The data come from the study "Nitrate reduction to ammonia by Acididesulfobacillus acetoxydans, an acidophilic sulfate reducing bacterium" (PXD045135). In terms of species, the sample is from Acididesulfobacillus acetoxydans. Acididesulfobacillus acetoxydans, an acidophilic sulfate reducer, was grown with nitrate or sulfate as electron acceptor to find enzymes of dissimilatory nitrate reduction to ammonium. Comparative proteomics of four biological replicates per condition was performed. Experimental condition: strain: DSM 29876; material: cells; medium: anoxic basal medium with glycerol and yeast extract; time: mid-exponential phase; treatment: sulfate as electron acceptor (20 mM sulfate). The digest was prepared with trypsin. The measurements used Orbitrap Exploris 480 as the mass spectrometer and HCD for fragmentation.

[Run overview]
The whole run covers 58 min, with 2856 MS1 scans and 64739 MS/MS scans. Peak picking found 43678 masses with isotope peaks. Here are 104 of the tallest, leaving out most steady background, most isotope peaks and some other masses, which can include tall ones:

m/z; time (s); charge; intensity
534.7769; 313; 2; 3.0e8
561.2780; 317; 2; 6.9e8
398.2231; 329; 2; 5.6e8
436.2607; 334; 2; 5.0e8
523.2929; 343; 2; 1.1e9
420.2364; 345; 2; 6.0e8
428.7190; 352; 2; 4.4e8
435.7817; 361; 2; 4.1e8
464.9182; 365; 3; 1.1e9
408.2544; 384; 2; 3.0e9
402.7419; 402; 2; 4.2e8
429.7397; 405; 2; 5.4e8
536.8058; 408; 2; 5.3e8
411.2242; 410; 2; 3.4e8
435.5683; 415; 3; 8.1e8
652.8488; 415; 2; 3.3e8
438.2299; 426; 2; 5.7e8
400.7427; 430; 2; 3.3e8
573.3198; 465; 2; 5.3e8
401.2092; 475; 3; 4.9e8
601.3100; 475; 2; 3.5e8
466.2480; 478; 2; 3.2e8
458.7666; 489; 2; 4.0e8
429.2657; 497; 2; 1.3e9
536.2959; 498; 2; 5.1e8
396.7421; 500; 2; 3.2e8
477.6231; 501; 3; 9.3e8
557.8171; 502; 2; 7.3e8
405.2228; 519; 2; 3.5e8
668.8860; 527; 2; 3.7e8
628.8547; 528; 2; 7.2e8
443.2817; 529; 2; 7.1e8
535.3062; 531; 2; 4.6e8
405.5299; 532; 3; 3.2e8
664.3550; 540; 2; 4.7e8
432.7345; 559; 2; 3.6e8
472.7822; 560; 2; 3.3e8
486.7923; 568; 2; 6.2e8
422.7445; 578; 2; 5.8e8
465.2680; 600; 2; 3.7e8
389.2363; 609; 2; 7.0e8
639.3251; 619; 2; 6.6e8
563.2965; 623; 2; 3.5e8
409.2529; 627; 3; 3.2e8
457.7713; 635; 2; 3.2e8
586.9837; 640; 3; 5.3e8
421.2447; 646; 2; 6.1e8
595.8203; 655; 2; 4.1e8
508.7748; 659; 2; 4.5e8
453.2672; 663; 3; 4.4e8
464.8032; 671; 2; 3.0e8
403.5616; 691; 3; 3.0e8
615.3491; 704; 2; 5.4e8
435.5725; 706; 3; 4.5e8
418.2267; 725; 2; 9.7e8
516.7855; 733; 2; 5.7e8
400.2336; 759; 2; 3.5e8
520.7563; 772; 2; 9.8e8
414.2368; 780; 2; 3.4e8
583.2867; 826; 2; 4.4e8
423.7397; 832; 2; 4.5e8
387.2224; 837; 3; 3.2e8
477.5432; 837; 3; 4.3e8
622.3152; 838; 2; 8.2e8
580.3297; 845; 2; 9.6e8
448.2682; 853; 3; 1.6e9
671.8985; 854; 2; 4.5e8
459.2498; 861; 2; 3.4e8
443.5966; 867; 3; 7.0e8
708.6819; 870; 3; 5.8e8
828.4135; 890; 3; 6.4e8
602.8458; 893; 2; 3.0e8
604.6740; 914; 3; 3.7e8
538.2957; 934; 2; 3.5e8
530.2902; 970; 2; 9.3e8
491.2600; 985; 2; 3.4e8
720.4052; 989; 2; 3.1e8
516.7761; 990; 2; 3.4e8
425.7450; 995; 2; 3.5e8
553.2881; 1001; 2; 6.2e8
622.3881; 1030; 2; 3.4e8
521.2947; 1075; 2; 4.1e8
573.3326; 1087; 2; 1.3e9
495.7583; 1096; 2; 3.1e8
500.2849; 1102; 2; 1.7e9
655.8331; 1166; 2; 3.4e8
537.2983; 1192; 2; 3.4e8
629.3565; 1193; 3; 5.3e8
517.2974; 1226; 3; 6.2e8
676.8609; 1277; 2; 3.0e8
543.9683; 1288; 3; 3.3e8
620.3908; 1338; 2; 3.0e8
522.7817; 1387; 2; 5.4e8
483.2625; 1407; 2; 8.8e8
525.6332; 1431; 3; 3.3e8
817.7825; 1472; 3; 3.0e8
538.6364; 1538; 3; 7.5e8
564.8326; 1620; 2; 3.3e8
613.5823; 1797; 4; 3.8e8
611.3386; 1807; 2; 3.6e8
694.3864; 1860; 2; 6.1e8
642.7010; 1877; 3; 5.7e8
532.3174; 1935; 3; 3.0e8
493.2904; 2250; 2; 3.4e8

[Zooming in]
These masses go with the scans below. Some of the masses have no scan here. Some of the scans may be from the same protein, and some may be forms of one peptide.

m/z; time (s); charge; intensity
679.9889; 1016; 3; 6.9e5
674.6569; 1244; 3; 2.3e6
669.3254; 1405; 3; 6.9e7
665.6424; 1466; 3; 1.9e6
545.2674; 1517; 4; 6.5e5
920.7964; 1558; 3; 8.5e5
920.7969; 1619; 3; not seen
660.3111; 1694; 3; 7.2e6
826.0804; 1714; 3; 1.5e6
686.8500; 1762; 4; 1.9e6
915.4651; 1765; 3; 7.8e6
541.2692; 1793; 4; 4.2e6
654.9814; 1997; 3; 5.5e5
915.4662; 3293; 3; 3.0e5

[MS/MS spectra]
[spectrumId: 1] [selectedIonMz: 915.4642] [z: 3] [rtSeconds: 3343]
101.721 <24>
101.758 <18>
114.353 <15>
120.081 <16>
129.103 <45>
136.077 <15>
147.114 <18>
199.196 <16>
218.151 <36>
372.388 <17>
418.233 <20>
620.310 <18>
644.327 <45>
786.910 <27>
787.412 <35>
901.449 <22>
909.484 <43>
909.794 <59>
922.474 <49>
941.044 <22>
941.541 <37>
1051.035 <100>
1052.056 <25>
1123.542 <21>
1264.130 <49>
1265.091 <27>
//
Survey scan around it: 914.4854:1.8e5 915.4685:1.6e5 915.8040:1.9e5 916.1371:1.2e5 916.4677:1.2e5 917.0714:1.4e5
Labelled peaks: 147.114 (y1); 218.151 (y2); 418.233 (y4); 644.327 (y6); 901.449 (y8); 786.910 (b14++); 922.474 (b17++); 1051.035 (b19++); 1264.130 (b23++); 129.103 (y1-H2O); 909.794 (precursor-NH3+++); 136.077 (immonium Y); 787.412 (b14++ isotope)
What it could be:
  QRVDLVAREVYGADGVDWAPEAEAK [90%]
Protein: Formate--tetrahydrofolate ligase (fhs, A0A8S0VVP6)

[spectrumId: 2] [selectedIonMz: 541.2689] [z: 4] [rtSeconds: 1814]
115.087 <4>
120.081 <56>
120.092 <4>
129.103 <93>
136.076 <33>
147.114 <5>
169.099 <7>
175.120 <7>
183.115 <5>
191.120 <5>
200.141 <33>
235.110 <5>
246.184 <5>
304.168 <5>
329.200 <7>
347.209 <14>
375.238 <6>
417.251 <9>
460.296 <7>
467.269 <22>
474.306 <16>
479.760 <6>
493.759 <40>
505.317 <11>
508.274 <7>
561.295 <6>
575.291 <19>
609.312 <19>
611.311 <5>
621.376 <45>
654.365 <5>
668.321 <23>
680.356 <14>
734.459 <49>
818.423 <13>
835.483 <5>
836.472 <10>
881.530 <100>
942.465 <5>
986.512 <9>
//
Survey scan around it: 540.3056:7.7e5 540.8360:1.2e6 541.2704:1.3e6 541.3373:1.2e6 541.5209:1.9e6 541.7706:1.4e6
Labelled peaks: 147.114 (y1); 246.184 (y2); 609.312 (y5); 680.356 (y6); 200.141 (b2); 818.423 (b7); 986.512 (b9); 493.759 (b9++); 575.291 (b10++); 668.321 (b12++); 129.103 (y1-H2O); 183.115 (b2-NH3); 120.081 (immonium F); 136.076 (immonium Y)
What it could be:
  AKRFEADPAYADFATMMVK [99%]
Protein: Formate--tetrahydrofolate ligase (fhs, A0A8S0VVP6)
Likely interfering peptide: AKFLFVLSR (2+), giving 175.120 (y1); 347.209 (b3); 375.238 (y3); 460.296 (b4); 474.306 (y4); 621.376 (y5); 734.459 (y6); 881.530 (y7)

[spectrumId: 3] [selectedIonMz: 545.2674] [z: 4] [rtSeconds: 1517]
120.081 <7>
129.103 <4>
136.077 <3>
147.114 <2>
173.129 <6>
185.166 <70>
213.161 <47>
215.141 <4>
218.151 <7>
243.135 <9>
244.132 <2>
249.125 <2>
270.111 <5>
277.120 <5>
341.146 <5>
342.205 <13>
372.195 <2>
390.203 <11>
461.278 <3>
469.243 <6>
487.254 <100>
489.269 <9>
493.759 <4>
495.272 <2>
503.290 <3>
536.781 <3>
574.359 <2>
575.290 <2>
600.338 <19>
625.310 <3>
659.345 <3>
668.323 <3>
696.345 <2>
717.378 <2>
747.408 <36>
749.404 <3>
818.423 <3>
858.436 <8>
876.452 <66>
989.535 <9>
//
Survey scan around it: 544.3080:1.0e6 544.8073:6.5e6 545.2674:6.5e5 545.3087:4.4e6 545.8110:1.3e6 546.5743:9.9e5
Relative to scan 2, the neutral mass is about 15.99 Da heavier. Recurring here: that scan's b7, b9++, b10++, b12++ and y1. Moved by the same mass: scan 2's y5 to 625.310, y6 to 696.345.
Labelled peaks: 147.114 (y1); 625.310 (y5); 696.345 (y6); 818.423 (b7); 493.759 (b9++); 575.290 (b10++); 668.323 (b12++); 129.103 (y1-H2O); 120.081 (immonium F); 136.077 (immonium Y)
What it could be:
  AKRFEADPAYADFATMM(+15.99)VK [55%]
  AKRFEADPAYADFATM(+15.99)MVK [35%]
Protein: Formate--tetrahydrofolate ligase (fhs, A0A8S0VVP6)
Likely interfering peptide: VLEFIPGDAK (2+), giving 213.161 (b2); 218.151 (y2); 342.205 (b3); 390.203 (y4); 487.254 (y5); 489.269 (b4); 600.338 (y6); 747.408 (y7); 876.452 (y8); 989.535 (y9)

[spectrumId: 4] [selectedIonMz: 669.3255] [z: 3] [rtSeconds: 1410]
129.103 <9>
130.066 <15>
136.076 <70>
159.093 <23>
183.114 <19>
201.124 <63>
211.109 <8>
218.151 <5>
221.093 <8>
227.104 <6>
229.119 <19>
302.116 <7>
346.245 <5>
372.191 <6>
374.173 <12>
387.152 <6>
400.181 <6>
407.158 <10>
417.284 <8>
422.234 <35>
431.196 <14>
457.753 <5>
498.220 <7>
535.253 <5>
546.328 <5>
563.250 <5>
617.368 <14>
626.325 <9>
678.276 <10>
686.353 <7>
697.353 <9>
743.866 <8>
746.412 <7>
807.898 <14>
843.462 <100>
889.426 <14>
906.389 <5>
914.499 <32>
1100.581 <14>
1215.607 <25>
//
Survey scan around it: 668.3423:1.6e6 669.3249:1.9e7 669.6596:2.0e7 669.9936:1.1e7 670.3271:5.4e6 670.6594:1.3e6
Labelled peaks: 218.151 (y2); 346.245 (y3); 417.284 (y4); 546.328 (y5); 617.368 (y6); 746.412 (y7); 843.462 (y8); 422.234 (y8++); 914.499 (y9); 457.753 (y9++); 1100.581 (y10); 1215.607 (y11); 686.353 (y13++); 743.866 (y14++); 807.898 (y16++); 889.426 (y17++); 229.119 (b2); 906.389 (b9); 129.103 (y1-H2O); 211.109 (b2-H2O); 374.173 (b3-H2O); 431.196 (b4-H2O); 201.124 (a2); 221.093 (YG internal); 227.104 (PE internal); 302.116 (DW internal); 387.152 (DGVD internal); 407.158 (YGAD internal); 498.220 (PEAEA internal); 136.076 (immonium Y); 159.093 (immonium W)
What it could be:
  EVYGADGVDWAPEAEAKAK [99%]
Protein: Formate--tetrahydrofolate ligase (fhs, A0A8S0VVP6)

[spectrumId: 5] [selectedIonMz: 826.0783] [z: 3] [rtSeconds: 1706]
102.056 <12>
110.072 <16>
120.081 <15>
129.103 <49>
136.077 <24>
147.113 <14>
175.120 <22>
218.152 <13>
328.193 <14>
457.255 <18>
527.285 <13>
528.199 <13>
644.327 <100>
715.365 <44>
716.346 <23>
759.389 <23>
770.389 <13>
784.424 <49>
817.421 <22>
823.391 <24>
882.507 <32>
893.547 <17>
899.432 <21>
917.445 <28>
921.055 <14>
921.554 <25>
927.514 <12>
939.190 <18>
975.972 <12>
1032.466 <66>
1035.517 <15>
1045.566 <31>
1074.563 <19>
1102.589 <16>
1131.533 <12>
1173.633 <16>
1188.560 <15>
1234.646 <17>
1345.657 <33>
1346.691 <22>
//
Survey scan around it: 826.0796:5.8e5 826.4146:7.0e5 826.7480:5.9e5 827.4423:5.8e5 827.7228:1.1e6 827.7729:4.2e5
Relative to scan 1, this peptide measures about 268.16 Da lighter. Shared peaks include that scan's y1, y2 and y6.
Labelled peaks: 147.113 (y1); 218.152 (y2); 644.327 (y6); 715.365 (y7); 917.445 (y8); 1032.466 (y9); 1131.533 (y10); 1188.560 (y11); 328.193 (b3); 882.507 (b8); 1045.566 (b9); 1102.589 (b10); 1173.633 (b11); 129.103 (y1-H2O); 899.432 (y8-H2O); 102.056 (immonium E); 136.077 (immonium Y)
What it could be:
  VDLVAREVYGADGVDW(+15.99)APEAEAK [90%]
Protein: Formate--tetrahydrofolate ligase (fhs, A0A8S0VVP6)

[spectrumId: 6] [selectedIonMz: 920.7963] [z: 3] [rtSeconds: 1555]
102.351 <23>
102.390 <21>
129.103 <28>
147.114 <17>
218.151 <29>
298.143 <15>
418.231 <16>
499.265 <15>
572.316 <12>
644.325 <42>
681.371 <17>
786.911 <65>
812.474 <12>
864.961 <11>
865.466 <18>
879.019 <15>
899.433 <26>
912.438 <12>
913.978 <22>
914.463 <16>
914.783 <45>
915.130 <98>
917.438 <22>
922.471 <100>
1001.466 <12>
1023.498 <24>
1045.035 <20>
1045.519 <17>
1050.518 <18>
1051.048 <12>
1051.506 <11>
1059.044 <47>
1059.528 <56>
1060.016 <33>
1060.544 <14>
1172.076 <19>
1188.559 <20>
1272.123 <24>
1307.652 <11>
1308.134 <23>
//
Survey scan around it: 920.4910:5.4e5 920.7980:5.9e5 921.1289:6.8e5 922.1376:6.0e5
Labelled peaks: 147.114 (y1); 218.151 (y2); 418.231 (y4); 644.325 (y6); 917.438 (y8); 1188.559 (y11); 499.265 (b4); 786.911 (b14++); 864.961 (b16++); 922.471 (b17++); 1023.498 (b18++); 1059.044 (b19++); 1172.076 (b21++); 1272.123 (b23++); 1307.652 (b24++); 129.103 (y1-H2O); 899.433 (y8-H2O); 1308.134 (y24-NH3++); 1050.518 (b19-NH3++); 914.783 (precursor-H2O+++); 915.130 (precursor-NH3+++); 298.143 (APE internal); 865.466 (b16++ isotope)
What it could be:
  QRVDLVAREVYGADGVDW(+15.99)APEAEAK [40%]
Protein: Formate--tetrahydrofolate ligase (fhs, A0A8S0VVP6), if the peptide is right

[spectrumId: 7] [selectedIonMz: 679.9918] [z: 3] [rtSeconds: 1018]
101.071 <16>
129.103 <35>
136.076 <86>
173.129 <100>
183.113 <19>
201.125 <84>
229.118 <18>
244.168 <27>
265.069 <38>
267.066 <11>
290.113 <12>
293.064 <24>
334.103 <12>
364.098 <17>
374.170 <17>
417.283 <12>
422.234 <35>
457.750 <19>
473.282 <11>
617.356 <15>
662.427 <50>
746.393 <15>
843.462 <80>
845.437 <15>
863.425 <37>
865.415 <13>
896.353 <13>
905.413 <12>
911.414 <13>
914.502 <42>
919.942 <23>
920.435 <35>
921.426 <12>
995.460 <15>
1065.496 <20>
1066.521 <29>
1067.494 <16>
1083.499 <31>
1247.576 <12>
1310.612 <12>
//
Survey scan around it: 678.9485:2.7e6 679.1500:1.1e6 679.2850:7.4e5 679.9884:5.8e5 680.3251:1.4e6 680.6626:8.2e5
Labelled peaks: 417.283 (y4); 617.356 (y6); 746.393 (y7); 843.462 (y8); 422.234 (y8++); 914.502 (y9); 457.750 (y9++); 1247.576 (y11); 905.413 (y17++); 229.118 (b2); 129.103 (y1-H2O); 374.170 (b3-H2O); 201.125 (a2); 290.113 (W(+31.99)A internal); 334.103 (DW(+31.99) internal); 136.076 (immonium Y)
What it could be:
  EVYGADGVDW(+31.99)APEAEAKAK [40%]
Protein: Formate--tetrahydrofolate ligase (fhs, A0A8S0VVP6), if the peptide is right

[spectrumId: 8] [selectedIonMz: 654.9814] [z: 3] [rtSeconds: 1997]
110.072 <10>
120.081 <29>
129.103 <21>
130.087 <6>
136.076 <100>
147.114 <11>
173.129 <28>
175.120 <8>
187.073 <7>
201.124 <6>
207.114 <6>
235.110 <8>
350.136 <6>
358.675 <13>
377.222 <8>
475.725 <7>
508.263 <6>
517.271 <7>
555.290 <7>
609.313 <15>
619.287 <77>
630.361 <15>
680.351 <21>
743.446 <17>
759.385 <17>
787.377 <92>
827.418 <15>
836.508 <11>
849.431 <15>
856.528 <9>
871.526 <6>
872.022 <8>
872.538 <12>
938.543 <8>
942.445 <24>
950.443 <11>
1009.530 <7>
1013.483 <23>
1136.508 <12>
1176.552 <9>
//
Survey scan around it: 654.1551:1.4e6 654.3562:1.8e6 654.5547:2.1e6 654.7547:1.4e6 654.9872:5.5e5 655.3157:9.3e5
Compared with scan 2, this peptide measures about 199.12 Da lighter. Shared peaks include that scan's y1, y5 and y6. Moved by the same mass, divided by the ion's charge: scan 2's b7 to 619.287 (b5 here), b9 to 787.377 (b7 here), b10++ to 475.725 (b8++ here).
Labelled peaks: 147.114 (y1); 377.222 (y3); 508.263 (y4); 609.313 (y5); 680.351 (y6); 827.418 (y7); 942.445 (y8); 1013.483 (y9); 1176.552 (y10); 619.287 (b5); 358.675 (b6++); 787.377 (b7); 950.443 (b8); 475.725 (b8++); 1136.508 (b10); 129.103 (y1-H2O); 130.087 (y1-NH3); 759.385 (a7); 207.114 (AY-CO internal); 235.110 (AY internal); 350.136 (YAD internal); 120.081 (immonium F); 136.076 (immonium Y)
What it could be:
  RFEADPAYADFATMMVK [99%]
Protein: Formate--tetrahydrofolate ligase (fhs, A0A8S0VVP6)
Likely interfering peptide: DAVAKLQPGEVLLLENVR (3+), giving 175.120 (y1); 187.073 (b2); 630.361 (y5); 743.446 (y6); 856.528 (y7); 1009.530 (b10)

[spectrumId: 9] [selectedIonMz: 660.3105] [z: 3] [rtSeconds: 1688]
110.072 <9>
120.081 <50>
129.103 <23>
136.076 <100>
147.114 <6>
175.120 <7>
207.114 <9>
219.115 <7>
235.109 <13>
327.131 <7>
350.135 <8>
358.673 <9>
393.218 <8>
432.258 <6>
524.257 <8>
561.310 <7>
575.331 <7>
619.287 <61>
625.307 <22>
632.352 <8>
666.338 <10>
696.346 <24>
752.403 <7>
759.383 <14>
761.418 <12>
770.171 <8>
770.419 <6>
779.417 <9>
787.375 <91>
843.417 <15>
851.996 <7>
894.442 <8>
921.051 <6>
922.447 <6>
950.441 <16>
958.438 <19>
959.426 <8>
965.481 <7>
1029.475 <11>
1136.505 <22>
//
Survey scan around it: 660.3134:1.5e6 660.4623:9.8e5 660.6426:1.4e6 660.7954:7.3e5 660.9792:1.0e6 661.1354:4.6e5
Against scan 8, the neutral mass is about 15.99 Da heavier. Shared peaks include scan 8's b5, b6++, b7, b8, b10 and y1. Moved by the same mass: that scan's y3 to 393.218, y4 to 524.257, y5 to 625.307, y6 to 696.346, y7 to 843.417.
Labelled peaks: 147.114 (y1); 393.218 (y3); 524.257 (y4); 625.307 (y5); 696.346 (y6); 843.417 (y7); 958.438 (y8); 1029.475 (y9); 619.287 (b5); 358.673 (b6++); 787.375 (b7); 950.441 (b8); 1136.505 (b10); 129.103 (y1-H2O); 561.310 (y5-CH4SO); 779.417 (y7-CH4SO); 894.442 (y8-CH4SO); 965.481 (y9-CH4SO); 759.383 (a7); 922.447 (a8); 207.114 (AY-CO internal); 219.115 (FA internal); 235.109 (AY internal); 350.135 (YAD internal); 120.081 (immonium F); 136.076 (immonium Y)
What it could be:
  RFEADPAYADFATMM(+15.99)VK [95%]
Protein: Formate--tetrahydrofolate ligase (fhs, A0A8S0VVP6)

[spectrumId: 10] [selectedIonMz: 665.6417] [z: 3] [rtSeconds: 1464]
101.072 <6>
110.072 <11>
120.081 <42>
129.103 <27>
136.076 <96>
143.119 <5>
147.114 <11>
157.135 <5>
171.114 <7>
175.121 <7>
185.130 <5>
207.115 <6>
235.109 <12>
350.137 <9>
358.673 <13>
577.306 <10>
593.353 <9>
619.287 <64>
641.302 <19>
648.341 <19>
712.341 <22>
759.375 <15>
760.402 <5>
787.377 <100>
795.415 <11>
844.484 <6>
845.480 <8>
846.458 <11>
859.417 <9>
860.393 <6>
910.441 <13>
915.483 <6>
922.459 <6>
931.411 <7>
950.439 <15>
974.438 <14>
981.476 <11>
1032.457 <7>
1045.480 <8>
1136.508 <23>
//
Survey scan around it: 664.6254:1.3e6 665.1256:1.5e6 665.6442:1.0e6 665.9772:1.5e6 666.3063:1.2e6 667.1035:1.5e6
Compared with scan 9, the neutral mass is about 15.99 Da heavier. Recurring here: scan 9's b5, b6++, b7, b8, b10 and y1. Moved by the same mass: scan 9's y5 to 641.302, y6 to 712.341, y7 to 859.417, y8 to 974.438, y9 to 1045.480.
Labelled peaks: 147.114 (y1); 641.302 (y5); 712.341 (y6); 859.417 (y7); 974.438 (y8); 1045.480 (y9); 619.287 (b5); 358.673 (b6++); 787.377 (b7); 950.439 (b8); 1136.508 (b10); 129.103 (y1-H2O); 577.306 (y5-CH4SO); 648.341 (y6-CH4SO); 795.415 (y7-CH4SO); 910.441 (y8-CH4SO); 981.476 (y9-CH4SO); 207.115 (AY-CO internal); 235.109 (AY internal); 350.137 (YAD internal); 120.081 (immonium F); 136.076 (immonium Y)
What it could be:
  RFEADPAYADFATM(+15.99)M(+15.99)VK [99%]
Protein: Formate--tetrahydrofolate ligase (fhs, A0A8S0VVP6)

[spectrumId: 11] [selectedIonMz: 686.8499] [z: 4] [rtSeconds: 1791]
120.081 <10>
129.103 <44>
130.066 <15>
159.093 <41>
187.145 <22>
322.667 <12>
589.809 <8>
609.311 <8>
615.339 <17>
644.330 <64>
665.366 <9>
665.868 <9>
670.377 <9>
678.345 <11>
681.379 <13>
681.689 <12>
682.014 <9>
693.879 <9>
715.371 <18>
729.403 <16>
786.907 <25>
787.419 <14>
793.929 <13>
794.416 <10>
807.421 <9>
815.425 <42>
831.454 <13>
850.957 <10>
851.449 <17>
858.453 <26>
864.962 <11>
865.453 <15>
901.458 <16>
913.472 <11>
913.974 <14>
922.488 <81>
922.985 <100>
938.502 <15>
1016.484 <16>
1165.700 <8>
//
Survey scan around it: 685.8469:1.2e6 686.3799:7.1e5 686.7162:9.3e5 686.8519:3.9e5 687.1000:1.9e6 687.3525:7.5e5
The same neutral mass as scan 1, in a different charge state, but 26 min earlier. The peaks in common include that scan's b14++, b17++, y6 and y8.
Labelled peaks: 644.330 (y6); 322.667 (y6++); 715.371 (y7); 901.458 (y8); 1016.484 (y9); 665.366 (b11++); 693.879 (b12++); 729.403 (b13++); 786.907 (b14++); 815.425 (b15++); 864.962 (b16++); 922.488 (b17++); 129.103 (y1-H2O); 913.472 (b17-H2O++); 913.974 (b17-NH3++); 159.093 (immonium W); 665.868 (b11++ isotope); 922.985 (b17++ isotope)
What it could be:
  QRVDLVAREVYGADGVDWAPEAEAK [90%]
Protein: Formate--tetrahydrofolate ligase (fhs, A0A8S0VVP6)

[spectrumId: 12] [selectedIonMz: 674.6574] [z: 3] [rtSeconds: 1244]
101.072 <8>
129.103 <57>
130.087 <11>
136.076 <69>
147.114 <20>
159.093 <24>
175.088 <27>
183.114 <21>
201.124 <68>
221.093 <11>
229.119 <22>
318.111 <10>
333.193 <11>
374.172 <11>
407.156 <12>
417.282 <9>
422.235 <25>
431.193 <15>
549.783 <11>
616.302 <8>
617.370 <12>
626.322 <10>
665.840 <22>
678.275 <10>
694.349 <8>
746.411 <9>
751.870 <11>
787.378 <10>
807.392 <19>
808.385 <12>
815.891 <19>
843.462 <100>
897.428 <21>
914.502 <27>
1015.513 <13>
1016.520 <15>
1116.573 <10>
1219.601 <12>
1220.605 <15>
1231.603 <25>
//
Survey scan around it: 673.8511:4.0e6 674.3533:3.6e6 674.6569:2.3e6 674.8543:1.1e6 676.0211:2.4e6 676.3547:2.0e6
Compared with scan 4, this peptide measures about 16.00 Da heavier. Recurring here: that scan's b2, y4, y6, y7, y8, y8++ and y9. Moved by the same mass, divided by the ion's charge: scan 4's y10 to 1116.573, y11 to 1231.603, y13++ to 694.349, y14++ to 751.870, y16++ to 815.891.
Labelled peaks: 147.114 (y1); 417.282 (y4); 617.370 (y6); 746.411 (y7); 843.462 (y8); 422.235 (y8++); 914.502 (y9); 1116.573 (y10); 1231.603 (y11); 616.302 (y11++); 665.840 (y12++); 694.349 (y13++); 751.870 (y14++); 787.378 (y15++); 815.891 (y16++); 897.428 (y17++); 229.119 (b2); 129.103 (y1-H2O); 130.087 (y1-NH3); 549.783 (y10-H2O++); 807.392 (y16-NH3++); 374.172 (b3-H2O); 431.193 (b4-H2O); 201.124 (a2); 221.093 (YG internal); 318.111 (DW(+15.99) internal); 407.156 (YGAD internal); 626.322 (PEAEAK internal); 136.076 (immonium Y); 159.093 (immonium W)
What it could be:
  EVYGADGVDW(+15.99)APEAEAKAK [90%]
Protein: Formate--tetrahydrofolate ligase (fhs, A0A8S0VVP6)

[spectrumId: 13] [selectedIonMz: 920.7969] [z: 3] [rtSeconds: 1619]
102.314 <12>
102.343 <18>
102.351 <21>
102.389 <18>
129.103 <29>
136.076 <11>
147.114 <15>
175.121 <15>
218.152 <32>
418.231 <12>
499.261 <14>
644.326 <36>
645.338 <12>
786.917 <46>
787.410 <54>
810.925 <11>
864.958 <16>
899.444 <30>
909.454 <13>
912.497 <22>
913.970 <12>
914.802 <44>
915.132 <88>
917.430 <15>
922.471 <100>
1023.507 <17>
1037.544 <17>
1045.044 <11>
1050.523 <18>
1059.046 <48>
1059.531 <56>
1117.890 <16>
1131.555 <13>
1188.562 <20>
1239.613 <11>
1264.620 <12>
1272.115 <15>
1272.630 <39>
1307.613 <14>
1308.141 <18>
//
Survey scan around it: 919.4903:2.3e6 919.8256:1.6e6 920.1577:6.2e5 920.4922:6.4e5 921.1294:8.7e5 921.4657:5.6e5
Labelled peaks: 147.114 (y1); 218.152 (y2); 418.231 (y4); 644.326 (y6); 917.430 (y8); 1188.562 (y11); 1131.555 (y21++); 499.261 (b4); 786.917 (b14++); 864.958 (b16++); 922.471 (b17++); 1023.507 (b18++); 1272.115 (b23++); 1307.613 (b24++); 129.103 (y1-H2O); 1308.141 (y24-NH3++); 913.970 (b17-NH3++); 1050.523 (b19-NH3++); 914.802 (precursor-H2O+++); 915.132 (precursor-NH3+++); 136.076 (immonium Y)
What it could be:
  QRVDLVAREVYGADGVDW(+15.99)APEAEAK [40%]
Protein: Formate--tetrahydrofolate ligase (fhs, A0A8S0VVP6), if the peptide is right

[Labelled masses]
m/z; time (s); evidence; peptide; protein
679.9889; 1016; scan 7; EVYGADGVDW(+31.99)APEAEAKAK (only a guess); fhs, if the peptide is right
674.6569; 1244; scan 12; EVYGADGVDW(+15.99)APEAEAKAK; fhs
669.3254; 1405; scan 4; EVYGADGVDWAPEAEAKAK; fhs
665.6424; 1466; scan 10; RFEADPAYADFATM(+15.99)M(+15.99)VK; fhs
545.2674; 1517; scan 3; AKRFEADPAYADFATMM(+15.99)VK (site uncertain); fhs
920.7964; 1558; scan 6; QRVDLVAREVYGADGVDW(+15.99)APEAEAK (only a guess); fhs, if the peptide is right
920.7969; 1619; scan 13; QRVDLVAREVYGADGVDW(+15.99)APEAEAK (only a guess); fhs, if the peptide is right
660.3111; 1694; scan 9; RFEADPAYADFATMM(+15.99)VK; fhs
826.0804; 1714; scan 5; VDLVAREVYGADGVDW(+15.99)APEAEAK; fhs
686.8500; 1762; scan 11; QRVDLVAREVYGADGVDWAPEAEAK; fhs
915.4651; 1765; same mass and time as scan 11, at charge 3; QRVDLVAREVYGADGVDWAPEAEAK; fhs
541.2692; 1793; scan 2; AKRFEADPAYADFATMMVK; fhs
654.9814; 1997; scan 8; RFEADPAYADFATMMVK; fhs
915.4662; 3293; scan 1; QRVDLVAREVYGADGVDWAPEAEAK; fhs

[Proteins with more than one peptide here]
- Scans 1, 2, 3, 4, 5, 8, 9, 10, 11 and 12: 5 peptides of Formate--tetrahydrofolate ligase (fhs, A0A8S0VVP6). These scans cover residues 474-517 of its 586 residues. Scans 6, 7 and 13 may belong here too.